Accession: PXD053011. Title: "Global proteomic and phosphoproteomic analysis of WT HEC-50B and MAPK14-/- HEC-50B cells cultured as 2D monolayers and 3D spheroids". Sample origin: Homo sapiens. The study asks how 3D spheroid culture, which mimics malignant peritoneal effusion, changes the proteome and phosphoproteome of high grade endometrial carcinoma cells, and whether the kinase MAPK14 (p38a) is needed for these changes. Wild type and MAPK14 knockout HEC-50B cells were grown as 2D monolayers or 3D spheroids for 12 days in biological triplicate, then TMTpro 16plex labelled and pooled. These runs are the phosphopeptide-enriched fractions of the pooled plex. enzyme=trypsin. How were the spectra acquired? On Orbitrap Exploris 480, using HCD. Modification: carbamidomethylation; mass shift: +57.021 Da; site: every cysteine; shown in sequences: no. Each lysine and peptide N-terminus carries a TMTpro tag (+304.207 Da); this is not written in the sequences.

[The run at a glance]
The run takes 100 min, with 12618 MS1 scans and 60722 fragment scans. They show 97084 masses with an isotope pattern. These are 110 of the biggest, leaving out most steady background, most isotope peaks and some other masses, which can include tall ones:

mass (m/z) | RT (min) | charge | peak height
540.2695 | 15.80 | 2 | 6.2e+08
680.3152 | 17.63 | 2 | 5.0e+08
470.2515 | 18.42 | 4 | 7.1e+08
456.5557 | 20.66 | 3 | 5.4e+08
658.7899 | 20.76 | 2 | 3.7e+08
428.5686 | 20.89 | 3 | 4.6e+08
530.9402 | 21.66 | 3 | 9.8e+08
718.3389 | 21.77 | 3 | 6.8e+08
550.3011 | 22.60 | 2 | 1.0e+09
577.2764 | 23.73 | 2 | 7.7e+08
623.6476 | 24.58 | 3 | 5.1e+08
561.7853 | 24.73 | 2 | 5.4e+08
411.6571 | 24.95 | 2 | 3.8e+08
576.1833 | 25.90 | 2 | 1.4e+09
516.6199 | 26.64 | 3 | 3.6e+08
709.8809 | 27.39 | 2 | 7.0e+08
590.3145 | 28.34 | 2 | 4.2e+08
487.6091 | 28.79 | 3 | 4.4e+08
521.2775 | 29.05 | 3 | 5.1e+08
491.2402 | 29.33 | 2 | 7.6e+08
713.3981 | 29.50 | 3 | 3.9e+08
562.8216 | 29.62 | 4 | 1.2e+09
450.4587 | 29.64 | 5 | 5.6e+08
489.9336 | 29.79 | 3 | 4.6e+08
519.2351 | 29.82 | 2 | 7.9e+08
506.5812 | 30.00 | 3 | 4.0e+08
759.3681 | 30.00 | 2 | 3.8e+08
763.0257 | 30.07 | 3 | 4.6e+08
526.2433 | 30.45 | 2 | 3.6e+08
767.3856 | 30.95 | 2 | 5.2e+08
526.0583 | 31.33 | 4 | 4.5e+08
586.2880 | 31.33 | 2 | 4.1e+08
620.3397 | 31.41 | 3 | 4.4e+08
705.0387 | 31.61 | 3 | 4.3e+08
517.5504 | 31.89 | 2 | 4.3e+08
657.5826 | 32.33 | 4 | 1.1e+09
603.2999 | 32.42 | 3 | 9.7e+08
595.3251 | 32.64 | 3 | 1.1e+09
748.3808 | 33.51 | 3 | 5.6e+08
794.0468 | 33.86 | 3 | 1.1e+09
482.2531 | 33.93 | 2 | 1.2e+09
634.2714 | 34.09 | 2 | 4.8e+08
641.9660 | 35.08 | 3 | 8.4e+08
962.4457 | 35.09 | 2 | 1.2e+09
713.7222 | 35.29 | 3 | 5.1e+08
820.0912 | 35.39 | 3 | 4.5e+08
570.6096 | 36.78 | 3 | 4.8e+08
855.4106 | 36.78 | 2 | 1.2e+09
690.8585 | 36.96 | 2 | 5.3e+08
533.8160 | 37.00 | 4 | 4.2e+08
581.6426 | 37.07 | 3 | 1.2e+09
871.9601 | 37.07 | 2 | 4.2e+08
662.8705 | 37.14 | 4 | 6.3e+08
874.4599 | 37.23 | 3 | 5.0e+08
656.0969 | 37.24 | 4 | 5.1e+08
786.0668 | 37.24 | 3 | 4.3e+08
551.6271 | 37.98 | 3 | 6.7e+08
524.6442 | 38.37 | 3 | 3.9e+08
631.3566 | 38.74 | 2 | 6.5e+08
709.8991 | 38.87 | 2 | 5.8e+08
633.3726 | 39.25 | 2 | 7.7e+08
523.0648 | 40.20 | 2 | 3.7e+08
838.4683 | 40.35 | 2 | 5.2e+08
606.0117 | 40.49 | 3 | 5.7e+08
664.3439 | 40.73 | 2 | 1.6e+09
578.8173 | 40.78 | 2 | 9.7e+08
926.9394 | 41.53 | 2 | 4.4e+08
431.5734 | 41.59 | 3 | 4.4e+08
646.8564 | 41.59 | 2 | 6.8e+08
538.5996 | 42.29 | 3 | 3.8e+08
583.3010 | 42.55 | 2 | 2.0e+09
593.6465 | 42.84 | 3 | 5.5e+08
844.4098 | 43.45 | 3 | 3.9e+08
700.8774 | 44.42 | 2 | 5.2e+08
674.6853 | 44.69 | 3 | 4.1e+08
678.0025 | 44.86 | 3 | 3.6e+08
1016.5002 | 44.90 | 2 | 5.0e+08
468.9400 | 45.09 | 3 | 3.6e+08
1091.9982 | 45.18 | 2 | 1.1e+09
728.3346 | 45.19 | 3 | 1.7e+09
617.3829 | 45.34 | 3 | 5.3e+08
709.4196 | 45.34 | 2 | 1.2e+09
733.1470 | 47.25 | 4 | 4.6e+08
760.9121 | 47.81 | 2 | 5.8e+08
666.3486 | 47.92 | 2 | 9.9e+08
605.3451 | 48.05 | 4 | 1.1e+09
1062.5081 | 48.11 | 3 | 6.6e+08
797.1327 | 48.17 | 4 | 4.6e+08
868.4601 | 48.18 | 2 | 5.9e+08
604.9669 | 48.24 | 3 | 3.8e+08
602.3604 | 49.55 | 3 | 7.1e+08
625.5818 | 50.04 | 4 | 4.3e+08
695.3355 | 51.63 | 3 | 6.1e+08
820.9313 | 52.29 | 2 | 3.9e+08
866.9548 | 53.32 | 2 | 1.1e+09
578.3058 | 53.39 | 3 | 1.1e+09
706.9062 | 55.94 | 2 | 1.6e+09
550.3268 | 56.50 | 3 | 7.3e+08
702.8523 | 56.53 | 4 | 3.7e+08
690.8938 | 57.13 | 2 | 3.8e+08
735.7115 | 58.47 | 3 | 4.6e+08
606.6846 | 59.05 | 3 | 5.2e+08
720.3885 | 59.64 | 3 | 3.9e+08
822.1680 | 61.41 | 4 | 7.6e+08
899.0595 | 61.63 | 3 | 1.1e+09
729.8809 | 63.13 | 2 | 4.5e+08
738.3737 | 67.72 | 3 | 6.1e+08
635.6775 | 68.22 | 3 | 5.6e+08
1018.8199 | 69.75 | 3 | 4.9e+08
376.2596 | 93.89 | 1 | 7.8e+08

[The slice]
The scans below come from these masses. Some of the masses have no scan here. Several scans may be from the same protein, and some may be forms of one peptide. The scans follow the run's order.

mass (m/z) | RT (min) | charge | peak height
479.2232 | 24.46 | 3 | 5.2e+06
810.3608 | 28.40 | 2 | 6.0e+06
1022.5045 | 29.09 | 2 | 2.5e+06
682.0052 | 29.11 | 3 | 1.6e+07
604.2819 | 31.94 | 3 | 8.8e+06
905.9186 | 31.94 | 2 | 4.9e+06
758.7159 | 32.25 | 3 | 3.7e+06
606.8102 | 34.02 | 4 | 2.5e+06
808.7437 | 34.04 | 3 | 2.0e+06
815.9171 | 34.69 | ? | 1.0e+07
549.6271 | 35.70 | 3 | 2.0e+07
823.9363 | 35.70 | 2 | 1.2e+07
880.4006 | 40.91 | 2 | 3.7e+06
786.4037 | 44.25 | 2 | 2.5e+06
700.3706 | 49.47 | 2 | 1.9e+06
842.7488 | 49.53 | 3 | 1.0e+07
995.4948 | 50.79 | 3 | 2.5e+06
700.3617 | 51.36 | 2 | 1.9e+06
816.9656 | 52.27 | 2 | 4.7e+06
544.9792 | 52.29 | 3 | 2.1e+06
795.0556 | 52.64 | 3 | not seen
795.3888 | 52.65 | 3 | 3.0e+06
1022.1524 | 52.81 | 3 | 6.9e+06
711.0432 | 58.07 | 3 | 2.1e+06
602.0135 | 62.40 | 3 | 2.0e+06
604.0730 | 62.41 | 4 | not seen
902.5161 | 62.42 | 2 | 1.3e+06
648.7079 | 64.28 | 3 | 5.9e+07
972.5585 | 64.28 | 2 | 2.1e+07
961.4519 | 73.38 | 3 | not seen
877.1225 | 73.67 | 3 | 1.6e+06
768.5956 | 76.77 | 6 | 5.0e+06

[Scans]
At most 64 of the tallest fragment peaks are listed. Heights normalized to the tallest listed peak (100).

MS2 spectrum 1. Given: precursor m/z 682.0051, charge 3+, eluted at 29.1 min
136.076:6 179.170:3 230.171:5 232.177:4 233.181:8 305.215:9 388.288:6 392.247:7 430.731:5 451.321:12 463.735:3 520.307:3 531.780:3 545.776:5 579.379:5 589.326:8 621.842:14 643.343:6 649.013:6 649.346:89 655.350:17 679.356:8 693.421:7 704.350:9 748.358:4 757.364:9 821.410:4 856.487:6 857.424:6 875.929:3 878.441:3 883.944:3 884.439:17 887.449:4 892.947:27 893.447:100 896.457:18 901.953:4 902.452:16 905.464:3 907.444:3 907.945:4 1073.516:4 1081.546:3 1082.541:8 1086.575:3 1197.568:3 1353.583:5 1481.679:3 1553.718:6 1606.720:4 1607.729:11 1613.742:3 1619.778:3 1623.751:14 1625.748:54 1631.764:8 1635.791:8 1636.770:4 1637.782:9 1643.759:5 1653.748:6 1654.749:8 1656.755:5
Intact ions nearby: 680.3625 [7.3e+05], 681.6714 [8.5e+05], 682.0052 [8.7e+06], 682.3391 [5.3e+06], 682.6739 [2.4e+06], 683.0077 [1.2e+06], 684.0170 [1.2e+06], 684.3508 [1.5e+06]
Shortlist:
1. SQS(ph)DRTEYNQK - 99%
From: Rho guanine nucleotide exchange factor 38 (ARHGEF38, Q9NXL2)
Identified fragments:
136.076 → immonium Y
305.215 → tag ion
392.247 → b1+
430.731 → b5-H3PO4++
451.321 → y1+
520.307 → b2+
545.776 → b7-H3PO4++
579.379 → y2+
589.326 → b3-H3PO4+
621.842 → y7++
649.346 → prec-H3PO4+++
679.356 → y8++
693.421 → y3+
704.350 → b4-H3PO4+
748.358 → b10-H3PO4++
856.487 → y4+
1086.575 → y6+

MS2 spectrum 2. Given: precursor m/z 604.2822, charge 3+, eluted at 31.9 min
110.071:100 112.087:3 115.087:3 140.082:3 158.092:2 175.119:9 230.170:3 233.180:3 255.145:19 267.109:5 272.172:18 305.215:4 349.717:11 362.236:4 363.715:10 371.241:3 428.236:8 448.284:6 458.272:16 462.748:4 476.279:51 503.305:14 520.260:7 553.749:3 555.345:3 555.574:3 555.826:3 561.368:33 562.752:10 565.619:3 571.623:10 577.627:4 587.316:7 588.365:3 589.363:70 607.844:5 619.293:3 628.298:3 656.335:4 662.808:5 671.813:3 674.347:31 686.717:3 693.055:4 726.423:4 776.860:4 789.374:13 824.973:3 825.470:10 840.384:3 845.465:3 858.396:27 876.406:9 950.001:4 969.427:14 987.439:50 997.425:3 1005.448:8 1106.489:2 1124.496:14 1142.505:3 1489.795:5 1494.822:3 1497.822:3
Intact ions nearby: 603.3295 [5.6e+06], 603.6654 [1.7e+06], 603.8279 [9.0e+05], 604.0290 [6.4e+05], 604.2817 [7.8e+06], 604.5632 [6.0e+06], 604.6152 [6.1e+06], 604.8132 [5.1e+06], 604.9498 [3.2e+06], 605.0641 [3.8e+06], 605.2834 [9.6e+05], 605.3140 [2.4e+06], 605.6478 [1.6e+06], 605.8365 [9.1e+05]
Shortlist:
1. GNLHES(ph)DSESVPR - 99%
From: Kinectin (KTN1, Q86UP2)
Identified fragments:
110.071 → immonium H
112.087 → immonium R-NH3
158.092 → y1-NH3+
175.119 → y1+
255.145 → y2-NH3+
267.109 → internal-HE
272.172 → y2+
305.215 → tag ion
362.236 → b1+
363.715 → b4++
371.241 → y3+
428.236 → b5++
448.284 → a2+
458.272 → y4+
462.748 → b6-H3PO4++
476.279 → b2+
520.260 → b7-H3PO4++
561.368 → a3+
562.752 → y10-H3PO4++
571.623 → prec-H3PO4+++
587.316 → y5+
589.363 → b3+
619.293 → y11-H3PO4++
628.298 → b9-H3PO4++
656.335 → y6-H2O+
671.813 → b10-H3PO4++
674.347 → y6+
726.423 → b4+
789.374 → y7+
858.396 → y8-H3PO4+
987.439 → y9-H3PO4+
1124.496 → y10-H3PO4+

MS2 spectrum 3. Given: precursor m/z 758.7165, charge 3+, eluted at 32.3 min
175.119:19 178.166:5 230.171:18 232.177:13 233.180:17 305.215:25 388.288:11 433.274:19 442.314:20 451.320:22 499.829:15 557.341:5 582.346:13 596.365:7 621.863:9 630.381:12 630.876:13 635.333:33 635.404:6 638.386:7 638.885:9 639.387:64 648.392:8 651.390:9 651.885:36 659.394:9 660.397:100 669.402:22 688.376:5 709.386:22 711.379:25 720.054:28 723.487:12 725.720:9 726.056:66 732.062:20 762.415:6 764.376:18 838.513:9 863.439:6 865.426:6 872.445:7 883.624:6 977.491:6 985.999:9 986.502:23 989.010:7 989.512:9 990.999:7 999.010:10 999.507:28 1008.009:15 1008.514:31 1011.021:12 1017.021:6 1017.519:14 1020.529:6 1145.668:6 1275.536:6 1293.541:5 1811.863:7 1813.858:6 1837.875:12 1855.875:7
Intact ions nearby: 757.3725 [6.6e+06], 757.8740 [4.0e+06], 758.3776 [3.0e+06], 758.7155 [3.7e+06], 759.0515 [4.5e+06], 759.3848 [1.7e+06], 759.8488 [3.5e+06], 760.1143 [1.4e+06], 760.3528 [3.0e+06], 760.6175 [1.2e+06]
Shortlist:
1. QSDETS(ph)EDDKK - 98%
From: Transcriptional regulator ATRX (ATRX, P46100)
Identified fragments:
305.215 → tag ion
433.274 → b1+
442.314 → y2++
451.320 → y1+
499.829 → y3++
557.341 → y4++
621.863 → y5++
635.333 → b3+
726.056 → prec-H3PO4+++
764.376 → b4+
865.426 → b5+
872.445 → y10-H3PO4++
883.624 → y2+
1293.541 → b9-H3PO4+

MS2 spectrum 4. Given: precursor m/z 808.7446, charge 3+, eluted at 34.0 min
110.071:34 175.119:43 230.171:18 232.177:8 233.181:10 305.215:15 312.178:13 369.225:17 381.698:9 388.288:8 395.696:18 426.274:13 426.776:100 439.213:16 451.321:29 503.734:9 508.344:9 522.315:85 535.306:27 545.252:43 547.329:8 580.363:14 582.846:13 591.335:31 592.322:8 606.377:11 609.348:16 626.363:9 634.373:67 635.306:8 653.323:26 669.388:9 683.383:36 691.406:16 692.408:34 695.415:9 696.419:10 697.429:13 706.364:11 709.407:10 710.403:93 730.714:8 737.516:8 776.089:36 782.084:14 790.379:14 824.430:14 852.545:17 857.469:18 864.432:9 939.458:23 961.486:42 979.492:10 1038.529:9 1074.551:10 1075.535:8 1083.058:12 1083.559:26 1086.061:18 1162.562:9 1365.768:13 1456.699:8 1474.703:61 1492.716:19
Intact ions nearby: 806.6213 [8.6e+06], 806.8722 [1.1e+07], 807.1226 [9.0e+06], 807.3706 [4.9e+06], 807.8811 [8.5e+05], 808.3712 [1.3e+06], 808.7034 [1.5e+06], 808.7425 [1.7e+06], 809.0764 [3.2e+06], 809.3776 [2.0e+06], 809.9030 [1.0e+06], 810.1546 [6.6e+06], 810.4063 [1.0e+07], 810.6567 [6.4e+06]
Shortlist:
1. KDPSGASNPSADS(ph)PLHR - 85%
2. KDPSGASNPS(ph)ADSPLHR - 15%
These differ only in where the modification sits.
From: Hepatocyte nuclear factor 3-alpha (FOXA1, P55317)
Identified fragments for the leading candidate:
110.071 → immonium H
175.119 → y1+
305.215 → tag ion
312.178 → y2+
426.776 → b2++
522.315 → y4+
547.329 → b5++
582.846 → b6++
591.335 → y5-H3PO4+
626.363 → b7++
683.383 → b8++
706.364 → y6-H3PO4+
737.516 → b1+
776.089 → prec-H3PO4+++
852.545 → b2+
864.432 → y8-H3PO4+
961.486 → y9-H3PO4+
1075.535 → y10-H3PO4+
1162.562 → y11-H3PO4+
1365.768 → b8+
1474.703 → y15-H3PO4+

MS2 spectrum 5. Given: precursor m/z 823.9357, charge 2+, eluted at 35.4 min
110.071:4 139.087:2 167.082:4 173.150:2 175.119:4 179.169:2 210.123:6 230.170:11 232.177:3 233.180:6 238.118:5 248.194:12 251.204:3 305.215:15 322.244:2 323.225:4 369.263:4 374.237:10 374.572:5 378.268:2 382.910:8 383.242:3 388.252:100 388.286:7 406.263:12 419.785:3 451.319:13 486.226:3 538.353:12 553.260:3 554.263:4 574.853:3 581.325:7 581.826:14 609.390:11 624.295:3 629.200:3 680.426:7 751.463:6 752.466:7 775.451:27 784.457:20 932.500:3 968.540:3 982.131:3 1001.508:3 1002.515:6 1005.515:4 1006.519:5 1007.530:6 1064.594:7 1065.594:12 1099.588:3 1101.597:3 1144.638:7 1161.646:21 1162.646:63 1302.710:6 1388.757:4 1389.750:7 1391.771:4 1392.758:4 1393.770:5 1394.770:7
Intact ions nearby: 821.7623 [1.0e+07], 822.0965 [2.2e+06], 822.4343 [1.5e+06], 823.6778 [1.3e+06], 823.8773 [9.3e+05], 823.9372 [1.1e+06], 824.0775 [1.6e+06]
Shortlist:
1. T(ph)PPSEAAASK - 99%
From: Kinectin (KTN1, Q86UP2)
Identified fragments:
305.215 → tag ion
451.319 → y1+
486.226 → b1+
538.353 → y2+
581.325 → y9++
609.390 → y3+
680.426 → y4+
751.463 → y5+
1064.594 → y8+
1161.646 → y9+

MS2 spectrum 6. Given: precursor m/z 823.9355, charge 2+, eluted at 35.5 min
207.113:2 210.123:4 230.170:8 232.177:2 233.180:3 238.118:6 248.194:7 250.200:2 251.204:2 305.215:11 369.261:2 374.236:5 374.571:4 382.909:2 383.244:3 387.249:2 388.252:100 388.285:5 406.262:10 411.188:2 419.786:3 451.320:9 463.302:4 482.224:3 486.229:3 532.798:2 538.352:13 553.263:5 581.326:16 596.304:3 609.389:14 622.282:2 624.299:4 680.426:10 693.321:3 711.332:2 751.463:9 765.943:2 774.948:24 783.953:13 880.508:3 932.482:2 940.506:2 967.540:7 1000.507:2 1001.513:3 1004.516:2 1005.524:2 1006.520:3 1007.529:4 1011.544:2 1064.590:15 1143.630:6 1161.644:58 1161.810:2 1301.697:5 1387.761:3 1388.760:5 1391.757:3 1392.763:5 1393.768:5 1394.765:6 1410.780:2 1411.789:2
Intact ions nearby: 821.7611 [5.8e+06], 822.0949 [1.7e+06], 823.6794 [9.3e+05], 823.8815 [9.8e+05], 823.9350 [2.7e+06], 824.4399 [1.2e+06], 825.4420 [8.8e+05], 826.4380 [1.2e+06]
The same precursor as scan 5 and at about the same time. Shared peaks include scan 5's y1+, y2+, y3+, y4+, y5+, y8+, y9+ and y9++.
Shortlist:
1. T(ph)PPSEAAASK - 99%
From: Kinectin (KTN1, Q86UP2)
Identified fragments:
305.215 → tag ion
411.188 → internal-PPSE
451.320 → y1+
482.224 → internal-PPSEA
486.229 → b1+
532.798 → y8++
538.352 → y2+
553.263 → internal-PPSEAA
581.326 → y9++
609.389 → y3+
680.426 → y4+
751.463 → y5+
774.948 → prec-H3PO4++
880.508 → y6+
940.506 → b7-H3PO4+
967.540 → y7+
1011.544 → b8-H3PO4+
1064.590 → y8+
1143.630 → y9-H2O+
1161.644 → y9+

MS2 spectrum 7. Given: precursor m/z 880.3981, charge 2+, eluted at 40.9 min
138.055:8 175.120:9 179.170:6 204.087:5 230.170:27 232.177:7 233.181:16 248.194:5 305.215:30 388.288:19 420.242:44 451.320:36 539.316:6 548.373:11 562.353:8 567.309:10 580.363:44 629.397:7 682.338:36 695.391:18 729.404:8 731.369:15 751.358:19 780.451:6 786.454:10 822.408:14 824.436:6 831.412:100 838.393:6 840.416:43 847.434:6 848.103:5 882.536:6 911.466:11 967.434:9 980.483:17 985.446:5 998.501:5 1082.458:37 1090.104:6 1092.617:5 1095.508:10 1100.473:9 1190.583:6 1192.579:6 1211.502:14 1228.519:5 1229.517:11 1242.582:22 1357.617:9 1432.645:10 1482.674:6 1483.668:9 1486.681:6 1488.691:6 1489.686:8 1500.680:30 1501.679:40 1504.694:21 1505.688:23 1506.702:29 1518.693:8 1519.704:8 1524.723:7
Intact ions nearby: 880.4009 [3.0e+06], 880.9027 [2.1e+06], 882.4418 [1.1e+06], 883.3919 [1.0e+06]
Shortlist:
1. DFDS(ph)SEDEK - 95%
From: Transcriptional regulator ATRX (ATRX, P46100)
Identified fragments:
305.215 → tag ion
420.242 → b1+
451.320 → y1+
539.316 → a2+
562.353 → y2-H2O+
567.309 → b2+
580.363 → y2+
682.338 → b3+
695.391 → y3+
751.358 → b4-H3PO4+
824.436 → y4+
831.412 → prec-H3PO4++
838.393 → b5-H3PO4+
911.466 → y5+
967.434 → b6-H3PO4+
980.483 → y6-H3PO4+
1082.458 → b7-H3PO4+
1095.508 → y7-H3PO4+
1211.502 → b8-H3PO4+
1242.582 → y8-H3PO4+

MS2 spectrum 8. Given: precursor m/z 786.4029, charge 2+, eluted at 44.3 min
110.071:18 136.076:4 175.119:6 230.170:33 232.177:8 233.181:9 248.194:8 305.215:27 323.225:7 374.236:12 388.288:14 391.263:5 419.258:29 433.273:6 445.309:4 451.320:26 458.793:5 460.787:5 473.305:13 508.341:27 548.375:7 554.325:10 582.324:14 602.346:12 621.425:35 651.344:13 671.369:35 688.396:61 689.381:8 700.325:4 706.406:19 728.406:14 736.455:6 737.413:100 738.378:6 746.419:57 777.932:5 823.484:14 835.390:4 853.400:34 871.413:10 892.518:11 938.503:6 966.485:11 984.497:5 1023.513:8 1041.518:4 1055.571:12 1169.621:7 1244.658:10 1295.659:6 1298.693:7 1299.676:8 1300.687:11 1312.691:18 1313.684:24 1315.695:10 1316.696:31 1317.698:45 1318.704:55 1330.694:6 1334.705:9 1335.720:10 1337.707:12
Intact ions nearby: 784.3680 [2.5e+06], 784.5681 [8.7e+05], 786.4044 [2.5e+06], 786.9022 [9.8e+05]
Shortlist:
1. NYS(ph)SDLGK - 98%
From: Protein timeless homolog (TIMELESS, Q9UNS1)
Identified fragments:
136.076 → immonium Y
305.215 → tag ion
391.263 → a1+
419.258 → b1+
451.320 → y1+
508.341 → y2+
554.325 → a2+
582.324 → b2+
621.425 → y3+
651.344 → b3-H3PO4+
736.455 → y4+
737.413 → prec-H3PO4++
738.378 → b4-H3PO4+
823.484 → y5+
853.400 → b5-H3PO4+
966.485 → b6-H3PO4+
1023.513 → b7-H3PO4+
1055.571 → y7-H3PO4+

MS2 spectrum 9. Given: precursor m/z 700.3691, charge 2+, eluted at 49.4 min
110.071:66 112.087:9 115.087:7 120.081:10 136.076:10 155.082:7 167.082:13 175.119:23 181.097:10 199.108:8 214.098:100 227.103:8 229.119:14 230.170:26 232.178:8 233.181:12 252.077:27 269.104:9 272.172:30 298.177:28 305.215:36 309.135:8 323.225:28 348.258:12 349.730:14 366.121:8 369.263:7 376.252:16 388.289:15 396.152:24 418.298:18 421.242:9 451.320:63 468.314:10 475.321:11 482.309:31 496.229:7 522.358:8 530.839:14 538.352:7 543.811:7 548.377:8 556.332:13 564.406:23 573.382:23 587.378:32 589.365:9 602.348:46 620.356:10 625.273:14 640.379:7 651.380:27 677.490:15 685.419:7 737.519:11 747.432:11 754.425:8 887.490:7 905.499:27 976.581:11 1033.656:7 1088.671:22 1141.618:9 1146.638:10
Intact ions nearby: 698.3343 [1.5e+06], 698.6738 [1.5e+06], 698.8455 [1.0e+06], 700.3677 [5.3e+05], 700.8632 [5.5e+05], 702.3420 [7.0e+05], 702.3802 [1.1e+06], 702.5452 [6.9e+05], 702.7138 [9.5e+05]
Shortlist:
1. AVNSATGVPT(ph)V - 90%
From: Polyadenylate-binding protein 1 (PABPC1, P11940) (or a close relative)
Identified fragments:
298.177 → y3-H3PO4+
305.215 → tag ion
348.258 → a1+
376.252 → b1+
396.152 → y3+
475.321 → b2+
589.365 → b3+
651.380 → prec-H3PO4++
747.432 → b5+
887.490 → b7-H2O+
905.499 → b7+

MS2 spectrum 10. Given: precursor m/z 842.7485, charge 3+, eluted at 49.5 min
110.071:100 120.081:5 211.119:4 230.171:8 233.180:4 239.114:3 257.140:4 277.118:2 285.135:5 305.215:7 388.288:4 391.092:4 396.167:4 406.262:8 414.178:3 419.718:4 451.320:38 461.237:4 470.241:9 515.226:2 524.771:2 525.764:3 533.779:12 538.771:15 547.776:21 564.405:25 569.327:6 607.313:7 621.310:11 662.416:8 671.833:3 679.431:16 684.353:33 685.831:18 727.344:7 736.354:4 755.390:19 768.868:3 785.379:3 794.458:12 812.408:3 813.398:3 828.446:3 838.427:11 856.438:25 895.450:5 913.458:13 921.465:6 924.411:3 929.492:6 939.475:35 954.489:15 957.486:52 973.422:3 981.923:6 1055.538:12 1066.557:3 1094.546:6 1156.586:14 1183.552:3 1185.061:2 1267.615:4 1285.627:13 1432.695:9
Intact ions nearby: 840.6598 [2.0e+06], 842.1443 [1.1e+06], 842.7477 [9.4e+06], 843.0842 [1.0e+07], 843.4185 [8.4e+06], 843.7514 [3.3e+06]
Shortlist:
1. TYDATTHFETTCDDIK - 99%
From: Rab GDP dissociation inhibitor beta (GDI2, P50395)
Identified fragments:
110.071 → immonium H
120.081 → immonium F
211.119 → internal-TH-CO
239.114 → internal-TH
257.140 → internal-HF-CO
277.118 → internal-FE
285.135 → internal-HF
305.215 → tag ion
391.092 → internal-CDD
396.167 → internal-HFE-H2O
406.262 → b1+
414.178 → internal-HFE
451.320 → y1+
515.226 → internal-THFE
538.771 → b7-H2O++
547.776 → b7++
564.405 → y2+
569.327 → b2+
621.310 → b8++
679.431 → y3+
684.353 → b3+
685.831 → b9++
727.344 → b10-H2O++
736.354 → b10++
755.390 → b4+
785.379 → y10++
794.458 → y4+
828.446 → a5+
838.427 → b5-H2O+
856.438 → b5+
924.411 → b13++
929.492 → a6+
939.475 → b6-H2O+
954.489 → y5+
957.486 → b6+
981.923 → b14++
1055.538 → y6+
1066.557 → a7+
1094.546 → b7+
1156.586 → y7+
1267.615 → y8-H2O+
1285.627 → y8+
1432.695 → y9+

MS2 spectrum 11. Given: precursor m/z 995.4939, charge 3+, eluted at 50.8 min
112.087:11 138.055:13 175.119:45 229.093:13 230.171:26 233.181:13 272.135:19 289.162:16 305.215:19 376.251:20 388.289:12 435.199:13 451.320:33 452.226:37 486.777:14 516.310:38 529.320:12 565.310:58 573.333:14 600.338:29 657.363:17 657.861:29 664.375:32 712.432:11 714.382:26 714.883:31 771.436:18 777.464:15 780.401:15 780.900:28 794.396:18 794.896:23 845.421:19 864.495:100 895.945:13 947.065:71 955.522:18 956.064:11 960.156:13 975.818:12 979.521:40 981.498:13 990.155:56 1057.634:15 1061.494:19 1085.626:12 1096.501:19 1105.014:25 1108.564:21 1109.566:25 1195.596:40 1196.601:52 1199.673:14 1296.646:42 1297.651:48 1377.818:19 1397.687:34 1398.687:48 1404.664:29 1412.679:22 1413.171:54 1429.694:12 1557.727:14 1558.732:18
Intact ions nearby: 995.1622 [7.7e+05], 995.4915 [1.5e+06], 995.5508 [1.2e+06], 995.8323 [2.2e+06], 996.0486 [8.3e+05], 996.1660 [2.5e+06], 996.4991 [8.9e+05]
Shortlist:
1. ERPTPSLNNNCTTSEDSLVLYNR - 99%
From: Bifunctional glutamate/proline--tRNA ligase (EPRS1, P07814)
Identified fragments:
112.087 → immonium R-NH3
175.119 → y1+
229.093 → internal-NN
272.135 → y2-NH3+
289.162 → y2+
305.215 → tag ion
435.199 → y3-NH3+
452.226 → y3+
486.777 → b6++
565.310 → y4+
573.333 → b2-NH3+
600.338 → b8++
657.363 → b9++
664.375 → y5+
714.382 → b10++
714.883 → b10++ iso1
771.436 → b4-NH3+
777.464 → y6+
794.396 → b11++
794.896 → b11++ iso1
864.495 → y7+
955.522 → b6-NH3+
979.521 → y8+
1057.634 → a7+
1085.626 → b7+
1108.564 → y9+
1109.566 → y9+ iso1
1195.596 → y10+
1196.601 → y10+ iso1
1199.673 → b8+
1296.646 → y11+
1297.651 → y11+ iso1
1397.687 → y12+
1398.687 → y12+ iso1
1557.727 → y13+
1558.732 → y13+ iso1

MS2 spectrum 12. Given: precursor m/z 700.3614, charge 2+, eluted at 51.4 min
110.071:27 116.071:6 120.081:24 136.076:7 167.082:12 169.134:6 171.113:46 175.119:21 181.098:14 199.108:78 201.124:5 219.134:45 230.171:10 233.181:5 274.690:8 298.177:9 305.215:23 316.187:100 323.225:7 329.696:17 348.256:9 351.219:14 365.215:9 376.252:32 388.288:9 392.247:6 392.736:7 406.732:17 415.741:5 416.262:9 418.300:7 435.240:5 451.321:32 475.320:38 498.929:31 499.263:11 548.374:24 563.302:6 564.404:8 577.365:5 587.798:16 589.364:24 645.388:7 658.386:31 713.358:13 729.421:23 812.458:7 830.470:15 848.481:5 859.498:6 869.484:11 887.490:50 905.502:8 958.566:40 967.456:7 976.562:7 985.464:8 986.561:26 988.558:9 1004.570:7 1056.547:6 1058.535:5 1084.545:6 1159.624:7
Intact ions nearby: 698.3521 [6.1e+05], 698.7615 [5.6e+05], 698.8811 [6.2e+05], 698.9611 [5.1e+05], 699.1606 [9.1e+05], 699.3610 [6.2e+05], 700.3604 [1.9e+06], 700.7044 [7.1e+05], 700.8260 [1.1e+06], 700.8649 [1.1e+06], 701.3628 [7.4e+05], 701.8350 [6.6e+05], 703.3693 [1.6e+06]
Same precursor as scan 9, but 2 min later. A modification may sit on another residue here, which would move the fragments between the two sites. Shared peaks include that scan's b1+, b2+ and b3+.
Shortlist:
1. AVNS(ph)ATGVPTV - 99%
From: Polyadenylate-binding protein 1 (PABPC1, P11940) (or a close relative)
Identified fragments:
201.124 → y2-H2O+
219.134 → y2+
298.177 → y3-H2O+
305.215 → tag ion
316.187 → y3+
348.256 → a1+
376.252 → b1+
475.320 → b2+
589.364 → b3+
658.386 → b4-H3PO4+
729.421 → b5-H3PO4+
830.470 → b6-H3PO4+
887.490 → b7-H3PO4+
967.456 → b7-H2O+
985.464 → b7+
986.561 → b8-H3PO4+
1056.547 → a8+
1084.545 → b8+

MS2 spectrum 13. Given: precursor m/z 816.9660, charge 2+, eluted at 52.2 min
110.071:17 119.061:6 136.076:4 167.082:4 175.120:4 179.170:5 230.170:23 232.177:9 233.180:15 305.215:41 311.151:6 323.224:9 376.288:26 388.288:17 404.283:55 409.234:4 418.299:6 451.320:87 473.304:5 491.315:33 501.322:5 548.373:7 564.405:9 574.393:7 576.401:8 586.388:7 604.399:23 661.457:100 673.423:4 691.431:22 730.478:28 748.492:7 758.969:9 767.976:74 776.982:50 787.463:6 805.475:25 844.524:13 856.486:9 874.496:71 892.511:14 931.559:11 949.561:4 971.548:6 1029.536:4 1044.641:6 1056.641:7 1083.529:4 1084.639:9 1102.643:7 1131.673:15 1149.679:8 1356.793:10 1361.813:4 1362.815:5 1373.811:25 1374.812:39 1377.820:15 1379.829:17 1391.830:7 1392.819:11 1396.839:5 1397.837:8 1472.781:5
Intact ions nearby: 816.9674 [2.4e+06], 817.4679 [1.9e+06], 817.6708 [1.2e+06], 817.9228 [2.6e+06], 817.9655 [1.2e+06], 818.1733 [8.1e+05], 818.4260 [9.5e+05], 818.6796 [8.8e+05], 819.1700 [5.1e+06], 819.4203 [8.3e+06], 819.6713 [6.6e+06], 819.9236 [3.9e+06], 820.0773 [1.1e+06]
Shortlist:
1. VSLSNS(ph)PIK - 99%
From: Transcriptional regulator ATRX (ATRX, P46100)
Identified fragments:
305.215 → tag ion
376.288 → a1+
404.283 → b1+
451.320 → y1+
473.304 → b2-H2O+
491.315 → b2+
564.405 → y2+
576.401 → a3+
586.388 → b3-H2O+
604.399 → b3+
661.457 → y3+
673.423 → b4-H2O+
691.431 → b4+
730.478 → y4-H3PO4+
767.976 → prec-H3PO4++
787.463 → b5-H2O+
805.475 → b5+
844.524 → y5-H3PO4+
874.496 → b6-H3PO4+
931.559 → y6-H3PO4+
971.548 → b7-H3PO4+
1029.536 → y6+
1044.641 → y7-H3PO4+
1084.639 → b8-H3PO4+
1131.673 → y8-H3PO4+

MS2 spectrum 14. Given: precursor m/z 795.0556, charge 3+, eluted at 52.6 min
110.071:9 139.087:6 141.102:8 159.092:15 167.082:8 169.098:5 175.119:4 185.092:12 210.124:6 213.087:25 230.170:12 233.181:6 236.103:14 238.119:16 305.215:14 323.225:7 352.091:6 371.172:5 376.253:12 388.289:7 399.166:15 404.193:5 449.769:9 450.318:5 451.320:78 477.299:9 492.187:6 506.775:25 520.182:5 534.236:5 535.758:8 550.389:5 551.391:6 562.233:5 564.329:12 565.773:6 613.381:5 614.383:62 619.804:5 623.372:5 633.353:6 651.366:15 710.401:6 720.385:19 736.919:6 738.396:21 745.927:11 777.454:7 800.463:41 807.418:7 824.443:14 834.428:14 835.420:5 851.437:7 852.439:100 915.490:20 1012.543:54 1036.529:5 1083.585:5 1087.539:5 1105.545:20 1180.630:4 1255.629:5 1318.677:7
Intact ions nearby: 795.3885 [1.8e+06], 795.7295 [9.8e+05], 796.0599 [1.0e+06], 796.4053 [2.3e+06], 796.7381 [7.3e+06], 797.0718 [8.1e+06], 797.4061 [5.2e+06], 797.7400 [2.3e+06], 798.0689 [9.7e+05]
Shortlist:
1. ATSSSNPSS(ph)PAPDWYK - 90%
2. ATSSSNPS(ph)SPAPDWYK - 5%
These differ only in where the modification sits.
From: Transcriptional regulator ATRX (ATRX, P46100)
Identified fragments for the leading candidate:
141.102 → internal-PA-CO
159.092 → immonium W
167.082 → internal-PS-H2O
169.098 → internal-PA
185.092 → internal-PS
213.087 → internal-PD
305.215 → tag ion
352.091 → internal-PSS(ph)
376.253 → b1+
399.166 → internal-PDW
451.320 → y1+
477.299 → b2+
506.775 → y5++
520.182 → internal-PSS(ph)PA
562.233 → internal-PDWY
564.329 → b3+
614.383 → y2+
623.372 → a4+
633.353 → b4-H2O+
651.366 → b4+
710.401 → a5+
720.385 → b5-H2O+
738.396 → b5+
800.463 → y3+
824.443 → a6+
834.428 → b6-H2O+
835.420 → b6-NH3+
852.439 → b6+
915.490 → y4+
1012.543 → y5+
1036.529 → b8+
1083.585 → y6+
1105.545 → b9-H3PO4+
1180.630 → y7+

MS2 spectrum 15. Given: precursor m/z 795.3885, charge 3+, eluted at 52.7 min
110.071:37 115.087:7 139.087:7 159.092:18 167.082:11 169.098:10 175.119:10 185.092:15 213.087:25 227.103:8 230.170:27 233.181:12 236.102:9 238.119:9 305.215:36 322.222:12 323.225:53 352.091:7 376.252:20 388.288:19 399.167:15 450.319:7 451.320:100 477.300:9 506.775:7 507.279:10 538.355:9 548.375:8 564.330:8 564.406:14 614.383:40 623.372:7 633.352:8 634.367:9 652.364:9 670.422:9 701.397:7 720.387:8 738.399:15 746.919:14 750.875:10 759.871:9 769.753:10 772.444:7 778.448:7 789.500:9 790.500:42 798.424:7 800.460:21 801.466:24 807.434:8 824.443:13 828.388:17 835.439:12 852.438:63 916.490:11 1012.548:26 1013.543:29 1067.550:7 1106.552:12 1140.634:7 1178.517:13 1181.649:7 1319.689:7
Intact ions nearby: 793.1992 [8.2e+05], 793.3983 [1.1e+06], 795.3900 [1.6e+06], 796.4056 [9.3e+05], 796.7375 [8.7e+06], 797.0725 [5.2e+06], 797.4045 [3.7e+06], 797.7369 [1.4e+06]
Shortlist:
1. ATSSSNPSS(ph)PAPDWYK as its M+1 isotope - 80%
2. ATSSSNPS(ph)SPAPDWYK as its M+1 isotope - 15%
These differ only in where the modification sits.
From: Transcriptional regulator ATRX (ATRX, P46100)
Identified fragments for the leading candidate:
159.092 → immonium W
305.215 → tag ion
352.091 → internal-PSS(ph)
376.252 → b1+
399.167 → internal-PDW
451.320 → y1+
477.300 → b2+
506.775 → y5++
507.279 → y5++ iso1
564.330 → b3+
614.383 → y2+
633.352 → b4-H2O+
720.387 → b5-H2O+
738.399 → b5+
800.460 → y3+
801.466 → y3+ iso1
824.443 → a6+
852.438 → b6+
1012.548 → y5+
1013.543 → y5+ iso1

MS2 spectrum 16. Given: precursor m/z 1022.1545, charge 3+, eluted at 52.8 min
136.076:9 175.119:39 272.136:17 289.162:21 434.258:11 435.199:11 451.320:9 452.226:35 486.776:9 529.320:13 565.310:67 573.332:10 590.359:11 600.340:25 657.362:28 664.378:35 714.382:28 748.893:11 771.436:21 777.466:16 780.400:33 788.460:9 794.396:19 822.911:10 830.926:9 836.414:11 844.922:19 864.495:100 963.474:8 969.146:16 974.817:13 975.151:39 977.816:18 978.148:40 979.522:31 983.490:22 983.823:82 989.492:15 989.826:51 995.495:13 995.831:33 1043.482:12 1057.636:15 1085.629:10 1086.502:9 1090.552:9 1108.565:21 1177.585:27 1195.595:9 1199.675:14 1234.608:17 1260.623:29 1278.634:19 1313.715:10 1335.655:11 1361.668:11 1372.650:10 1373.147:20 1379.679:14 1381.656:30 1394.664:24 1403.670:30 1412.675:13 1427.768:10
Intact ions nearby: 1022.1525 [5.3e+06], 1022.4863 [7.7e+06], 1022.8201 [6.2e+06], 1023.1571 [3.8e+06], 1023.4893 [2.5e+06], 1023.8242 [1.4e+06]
Against scan 11, the neutral mass is about 79.98 Da heavier. Shared peaks include scan 11's y2+, y3+, y4+, y5+, y6+, y7+, y8+ and y9+.
Shortlist:
1. ERPTPSLNNNCTTS(ph)EDSLVLYNR - 75%
2. ERPTPSLNNNCTT(ph)SEDSLVLYNR - 20%
These differ only in where the modification sits.
From: Bifunctional glutamate/proline--tRNA ligase (EPRS1, P07814)
Identified fragments for the leading candidate:
136.076 → immonium Y
175.119 → y1+
272.136 → y2-NH3+
289.162 → y2+
434.258 → b1+
435.199 → y3-NH3+
452.226 → y3+
486.776 → b6++
565.310 → y4+
573.332 → b2-NH3+
590.359 → b2+
600.340 → b8++
657.362 → b9++
664.378 → y5+
714.382 → b10++
771.436 → b4-NH3+
777.466 → y6+
788.460 → b4+
794.396 → b11++
836.414 → b12-NH3++
844.922 → b12++
864.495 → y7+
979.522 → y8+
989.492 → prec-H3PO4+++
1057.636 → a7+
1085.629 → b7+
1090.552 → y9-H2O+
1108.565 → y9+
1177.585 → y10-H3PO4+
1199.675 → b8+
1278.634 → y11-H3PO4+
1313.715 → b9+
1379.679 → y12-H3PO4+
1427.768 → b10+

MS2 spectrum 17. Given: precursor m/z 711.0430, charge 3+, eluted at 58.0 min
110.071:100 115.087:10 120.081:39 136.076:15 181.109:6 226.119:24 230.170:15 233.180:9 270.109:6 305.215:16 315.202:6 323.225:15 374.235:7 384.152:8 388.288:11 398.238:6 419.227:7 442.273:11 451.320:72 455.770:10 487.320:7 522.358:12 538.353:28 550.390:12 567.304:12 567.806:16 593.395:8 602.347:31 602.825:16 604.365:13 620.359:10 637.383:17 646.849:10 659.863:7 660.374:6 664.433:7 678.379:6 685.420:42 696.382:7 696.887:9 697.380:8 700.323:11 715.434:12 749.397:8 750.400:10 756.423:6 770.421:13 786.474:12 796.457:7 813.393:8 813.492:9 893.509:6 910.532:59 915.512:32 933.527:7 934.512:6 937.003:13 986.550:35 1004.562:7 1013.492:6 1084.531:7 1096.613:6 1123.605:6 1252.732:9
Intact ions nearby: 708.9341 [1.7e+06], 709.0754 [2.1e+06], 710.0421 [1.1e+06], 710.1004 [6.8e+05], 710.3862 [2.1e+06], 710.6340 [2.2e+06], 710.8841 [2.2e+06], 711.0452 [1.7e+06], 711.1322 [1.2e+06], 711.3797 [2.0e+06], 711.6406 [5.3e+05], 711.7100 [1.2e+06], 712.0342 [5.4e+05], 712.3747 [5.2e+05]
Shortlist:
1. S(ph)LDIAEAHPQFSK - 99%
From: Isoform 4 of Serine/threonine-protein kinase BRSK2 (BRSK2, Q8IWQ3-4)
Identified fragments:
110.071 → immonium H
120.081 → immonium F
226.119 → internal-PQ
305.215 → tag ion
398.238 → y4-H2O++
451.320 → y1+
455.770 → y5++
487.320 → b2-H3PO4+
538.353 → y2+
602.347 → b3-H3PO4+
659.863 → y9++
678.379 → prec-H3PO4+++
685.420 → y3+
700.323 → b3+
715.434 → b4-H3PO4+
786.474 → b5-H3PO4+
796.457 → y4-NH3+
813.492 → y4+
893.509 → y5-NH3+
910.532 → y5+
915.512 → b6-H3PO4+
986.550 → b7-H3PO4+
1013.492 → b6+
1084.531 → b7+
1123.605 → b8-H3PO4+

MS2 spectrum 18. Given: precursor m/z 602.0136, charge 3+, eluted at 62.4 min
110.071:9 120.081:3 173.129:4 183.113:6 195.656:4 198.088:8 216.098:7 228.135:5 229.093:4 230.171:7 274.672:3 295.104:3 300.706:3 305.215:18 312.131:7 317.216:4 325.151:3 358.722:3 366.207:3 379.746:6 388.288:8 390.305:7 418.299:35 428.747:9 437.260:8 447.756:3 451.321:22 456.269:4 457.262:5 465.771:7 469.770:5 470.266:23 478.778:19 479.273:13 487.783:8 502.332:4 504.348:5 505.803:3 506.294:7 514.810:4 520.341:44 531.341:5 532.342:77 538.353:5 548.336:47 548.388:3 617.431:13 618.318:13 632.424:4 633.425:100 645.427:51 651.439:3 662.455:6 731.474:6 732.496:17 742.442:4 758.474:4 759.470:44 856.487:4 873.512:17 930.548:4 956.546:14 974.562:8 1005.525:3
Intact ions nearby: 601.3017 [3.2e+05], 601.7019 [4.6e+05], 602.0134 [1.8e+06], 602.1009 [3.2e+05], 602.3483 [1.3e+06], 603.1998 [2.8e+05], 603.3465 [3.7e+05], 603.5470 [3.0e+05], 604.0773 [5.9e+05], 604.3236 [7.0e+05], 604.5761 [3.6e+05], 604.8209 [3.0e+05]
Shortlist:
1. LNLNNTVLS(ph)K - 99%
From: Bifunctional glutamate/proline--tRNA ligase (EPRS1, P07814)
Identified fragments:
198.088 → internal-NT-H2O
216.098 → internal-NT
228.135 → internal-NL
229.093 → internal-NN
305.215 → tag ion
317.216 → y3-H3PO4++
366.207 → y3++
390.305 → a1+
418.299 → b1+
451.321 → y1+
457.262 → y5-H2O++
504.348 → a2+
520.341 → y2-H3PO4+
532.342 → b2+
617.431 → a3+
618.318 → y2+
633.425 → y3-H3PO4+
645.427 → b3+
731.474 → a4+
732.496 → y4-H3PO4+
742.442 → b4-NH3+
759.470 → b4+
856.487 → b5-NH3+
873.512 → b5+
956.546 → b6-H2O+
974.562 → b6+

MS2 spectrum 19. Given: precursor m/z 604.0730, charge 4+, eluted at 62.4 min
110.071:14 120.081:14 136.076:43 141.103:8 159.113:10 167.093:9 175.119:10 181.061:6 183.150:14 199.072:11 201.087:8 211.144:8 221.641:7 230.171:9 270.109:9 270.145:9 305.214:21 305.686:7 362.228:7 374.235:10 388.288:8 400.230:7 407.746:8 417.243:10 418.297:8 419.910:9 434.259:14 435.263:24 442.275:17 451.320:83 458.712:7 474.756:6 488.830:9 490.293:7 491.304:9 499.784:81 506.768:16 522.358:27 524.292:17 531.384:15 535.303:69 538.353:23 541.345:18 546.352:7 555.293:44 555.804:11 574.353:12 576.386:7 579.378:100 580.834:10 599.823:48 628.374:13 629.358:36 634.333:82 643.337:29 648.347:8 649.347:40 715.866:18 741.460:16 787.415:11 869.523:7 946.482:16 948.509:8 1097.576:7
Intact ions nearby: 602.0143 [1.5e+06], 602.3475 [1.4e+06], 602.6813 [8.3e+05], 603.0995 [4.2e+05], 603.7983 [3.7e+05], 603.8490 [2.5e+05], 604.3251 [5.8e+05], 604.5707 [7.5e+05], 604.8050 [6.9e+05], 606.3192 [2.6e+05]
Shortlist:
1. HVSIQEAESYAESVGAK - 90%
From: Ras-related protein Rab-21 (RAB21, Q9UL25)
Identified fragments:
110.071 → immonium H
136.076 → immonium Y
201.087 → internal-EA
221.641 → b1++
305.214 → tag ion
305.686 → b3-H2O++
362.228 → b4-H2O++
374.235 → y5-H2O++
435.263 → b5++
442.275 → b1+
451.320 → y1+
499.784 → b6++
522.358 → y2+
535.303 → b7++
541.345 → b2+
555.804 → y8-H2O++
579.378 → y3+
599.823 → b8++
628.374 → b3+
634.333 → b9-H2O++
643.337 → b9++
715.866 → b10-H2O++
741.460 → b4+
869.523 → b5+
946.482 → b15++

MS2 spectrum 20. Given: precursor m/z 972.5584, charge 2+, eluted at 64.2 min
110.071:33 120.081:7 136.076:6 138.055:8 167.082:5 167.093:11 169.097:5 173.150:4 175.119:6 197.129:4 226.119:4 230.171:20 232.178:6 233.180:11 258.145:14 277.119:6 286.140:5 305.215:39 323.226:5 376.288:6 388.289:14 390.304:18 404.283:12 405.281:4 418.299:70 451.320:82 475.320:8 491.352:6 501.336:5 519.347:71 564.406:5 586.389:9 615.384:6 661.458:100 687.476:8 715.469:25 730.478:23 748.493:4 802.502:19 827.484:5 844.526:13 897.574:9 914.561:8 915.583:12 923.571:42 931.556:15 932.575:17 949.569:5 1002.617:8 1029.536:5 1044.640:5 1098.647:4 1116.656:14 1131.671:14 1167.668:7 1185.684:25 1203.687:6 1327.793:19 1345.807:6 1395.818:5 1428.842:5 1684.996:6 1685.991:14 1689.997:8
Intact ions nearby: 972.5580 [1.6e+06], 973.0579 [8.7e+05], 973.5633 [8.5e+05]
Against scan 13, the neutral mass is about 311.18 Da heavier. Shared peaks include that scan's y1+, y2+, y3+ and y6+. Moved by the same mass: scan 13's b1+ to 715.469 (b4+ here), b2+ to 802.502 (b5+ here), b3+ to 915.583 (b6+ here), b4+ to 1002.617 (b7+ here), b5+ to 1116.656 (b8+ here).
Shortlist:
1. LTPVSLSNS(ph)PIK - 99%
From: Transcriptional regulator ATRX (ATRX, P46100)
Identified fragments:
197.129 → internal-PV
305.215 → tag ion
390.304 → a1+
418.299 → b1+
451.320 → y1+
491.352 → a2+
501.336 → b2-H2O+
519.347 → b2+
564.406 → y2+
661.458 → y3+
687.476 → a4+
715.469 → b4+
730.478 → y4-H3PO4+
802.502 → b5+
844.526 → y5-H3PO4+
897.574 → b6-H2O+
915.583 → b6+
923.571 → prec-H3PO4++
931.556 → y6-H3PO4+
1002.617 → b7+
1029.536 → y6+
1044.640 → y7-H3PO4+
1098.647 → b8-H2O+
1116.656 → b8+
1131.671 → y8-H3PO4+
1185.684 → b9-H3PO4+
1327.793 → y10-H3PO4+
1395.818 → b11-H3PO4+
1428.842 → y11-H3PO4+

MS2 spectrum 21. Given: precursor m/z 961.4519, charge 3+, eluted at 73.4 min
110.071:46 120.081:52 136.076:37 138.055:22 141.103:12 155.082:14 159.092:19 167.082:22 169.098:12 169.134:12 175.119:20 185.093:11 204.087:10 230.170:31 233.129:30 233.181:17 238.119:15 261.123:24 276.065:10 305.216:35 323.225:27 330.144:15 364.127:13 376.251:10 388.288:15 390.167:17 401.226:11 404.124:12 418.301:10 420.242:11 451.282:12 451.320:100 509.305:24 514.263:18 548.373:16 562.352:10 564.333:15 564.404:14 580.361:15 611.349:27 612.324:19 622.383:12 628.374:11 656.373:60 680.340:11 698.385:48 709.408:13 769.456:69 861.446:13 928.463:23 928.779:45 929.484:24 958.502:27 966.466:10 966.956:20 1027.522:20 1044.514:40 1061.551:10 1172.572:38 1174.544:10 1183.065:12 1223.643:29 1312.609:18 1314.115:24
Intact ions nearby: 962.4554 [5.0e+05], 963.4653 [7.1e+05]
Shortlist:
1. GFFICDQPYEPVS(ph)PYSCK - 99%
From: Bifunctional glutamate/proline--tRNA ligase (EPRS1, P07814)
Identified fragments:
120.081 → immonium F
136.076 → immonium Y
233.129 → internal-PY-CO
261.123 → internal-PY
276.065 → internal-CD
305.216 → tag ion
364.127 → internal-PVS(ph)
390.167 → internal-PYE
404.124 → internal-CDQ
451.320 → y1+
509.305 → b2+
514.263 → y6-H3PO4++
611.349 → y2+
612.324 → y8-H3PO4++
628.374 → a3+
656.373 → b3+
698.385 → y3+
769.456 → b4+
861.446 → y4+
929.484 → b5+
958.502 → y5+
1027.522 → y6-H3PO4+
1044.514 → b6+
1172.572 → b7+
1223.643 → y8-H3PO4+

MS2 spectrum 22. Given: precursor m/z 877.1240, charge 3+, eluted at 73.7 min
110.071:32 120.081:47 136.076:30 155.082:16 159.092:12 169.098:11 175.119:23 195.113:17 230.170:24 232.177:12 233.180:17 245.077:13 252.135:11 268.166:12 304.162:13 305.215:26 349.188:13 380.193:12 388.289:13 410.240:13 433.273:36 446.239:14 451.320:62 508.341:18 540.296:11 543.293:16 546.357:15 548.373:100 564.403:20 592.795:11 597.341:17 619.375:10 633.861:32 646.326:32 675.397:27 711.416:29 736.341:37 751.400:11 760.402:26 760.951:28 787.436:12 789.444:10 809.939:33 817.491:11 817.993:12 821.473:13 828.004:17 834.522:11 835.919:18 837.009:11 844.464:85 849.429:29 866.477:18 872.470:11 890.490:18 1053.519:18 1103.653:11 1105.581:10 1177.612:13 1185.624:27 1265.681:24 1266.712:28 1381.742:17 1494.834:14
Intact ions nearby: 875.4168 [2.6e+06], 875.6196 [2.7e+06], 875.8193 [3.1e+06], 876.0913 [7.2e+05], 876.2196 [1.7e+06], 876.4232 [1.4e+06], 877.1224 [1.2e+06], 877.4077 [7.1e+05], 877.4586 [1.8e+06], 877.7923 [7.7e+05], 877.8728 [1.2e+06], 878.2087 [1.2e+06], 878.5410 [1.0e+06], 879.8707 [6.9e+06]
Shortlist:
1. QLENTFLDYANKLS(ph)ER - 99%
From: Calcium homeostasis modulator protein 5 (CALHM5, Q8N5C1)
Identified fragments:
120.081 → immonium F
136.076 → immonium Y
175.119 → y1+
304.162 → y2+
305.215 → tag ion
433.273 → b1+
546.357 → b2+
633.861 → y8-H3PO4++
675.397 → b3+
789.444 → b4+
844.464 → prec-H3PO4+++
890.490 → b5+
1103.653 → y7-H3PO4+
1265.681 → b8+
1266.712 → y8-H3PO4+
1381.742 → y9-H3PO4+
1494.834 → y10-H3PO4+

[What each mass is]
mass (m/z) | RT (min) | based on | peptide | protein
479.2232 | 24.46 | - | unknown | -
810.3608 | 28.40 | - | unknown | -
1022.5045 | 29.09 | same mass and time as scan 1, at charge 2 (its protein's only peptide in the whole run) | SQS(ph)DRTEYNQK | ARHGEF38 (rests on one peptide)
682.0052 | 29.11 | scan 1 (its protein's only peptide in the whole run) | SQS(ph)DRTEYNQK | ARHGEF38 (rests on one peptide)
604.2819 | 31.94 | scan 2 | GNLHES(ph)DSESVPR | KTN1
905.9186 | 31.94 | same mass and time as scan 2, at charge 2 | GNLHES(ph)DSESVPR | KTN1
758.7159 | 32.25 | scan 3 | QSDETS(ph)EDDKK | ATRX
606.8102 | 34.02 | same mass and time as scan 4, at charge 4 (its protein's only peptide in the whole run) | KDPSGASNPSADS(ph)PLHR (site uncertain) | FOXA1 (rests on one peptide)
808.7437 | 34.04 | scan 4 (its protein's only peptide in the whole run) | KDPSGASNPSADS(ph)PLHR (site uncertain) | FOXA1 (rests on one peptide)
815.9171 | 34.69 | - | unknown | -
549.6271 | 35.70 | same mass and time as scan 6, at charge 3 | T(ph)PPSEAAASK | KTN1
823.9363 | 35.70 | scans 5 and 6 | T(ph)PPSEAAASK | KTN1
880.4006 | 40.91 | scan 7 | DFDS(ph)SEDEK | ATRX
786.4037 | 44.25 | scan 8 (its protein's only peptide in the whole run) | NYS(ph)SDLGK | TIMELESS (rests on one peptide)
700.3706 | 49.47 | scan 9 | AVNSATGVPT(ph)V | PABPC1 (or a close relative)
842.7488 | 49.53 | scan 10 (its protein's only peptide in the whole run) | TYDATTHFETTCDDIK | GDI2 (rests on one peptide)
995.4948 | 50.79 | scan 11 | ERPTPSLNNNCTTSEDSLVLYNR | EPRS1
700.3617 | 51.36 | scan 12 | AVNS(ph)ATGVPTV | PABPC1 (or a close relative)
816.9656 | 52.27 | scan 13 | VSLSNS(ph)PIK | ATRX
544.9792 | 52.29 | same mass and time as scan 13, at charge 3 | VSLSNS(ph)PIK | ATRX
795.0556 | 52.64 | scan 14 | ATSSSNPSS(ph)PAPDWYK (site uncertain) | ATRX
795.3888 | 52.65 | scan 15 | ATSSSNPSS(ph)PAPDWYK as its M+1 isotope (site uncertain) | ATRX
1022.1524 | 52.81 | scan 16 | ERPTPSLNNNCTTS(ph)EDSLVLYNR (site uncertain) | EPRS1
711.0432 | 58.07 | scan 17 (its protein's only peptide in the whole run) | S(ph)LDIAEAHPQFSK | BRSK2 (rests on one peptide)
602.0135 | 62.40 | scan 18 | LNLNNTVLS(ph)K | EPRS1
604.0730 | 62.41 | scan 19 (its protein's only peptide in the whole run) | HVSIQEAESYAESVGAK | RAB21 (rests on one peptide)
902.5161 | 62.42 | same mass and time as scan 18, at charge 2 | LNLNNTVLS(ph)K | EPRS1
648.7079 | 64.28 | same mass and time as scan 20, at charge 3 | LTPVSLSNS(ph)PIK | ATRX
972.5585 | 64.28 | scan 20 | LTPVSLSNS(ph)PIK | ATRX
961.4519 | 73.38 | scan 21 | GFFICDQPYEPVS(ph)PYSCK | EPRS1
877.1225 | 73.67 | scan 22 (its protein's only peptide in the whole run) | QLENTFLDYANKLS(ph)ER | CALHM5 (rests on one peptide)
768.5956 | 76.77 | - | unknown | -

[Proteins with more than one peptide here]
- Scans 2, 5 and 6: 2 peptides of Kinectin (KTN1, Q86UP2). These scans cover residues 70-82 and 153-162 of its 1357 residues.
- Scans 3, 7, 13, 14, 15 and 20: 5 peptides of Transcriptional regulator ATRX (ATRX, P46100). These scans cover residues 590-601, 846-854, 973-983 and 1988-2003 of its 2492 residues.
- Scans 11, 16, 18 and 21: 3 peptides of Bifunctional glutamate/proline--tRNA ligase (EPRS1, P07814). These scans cover residues 426-435, 676-693 and 734-756 of its 1512 residues.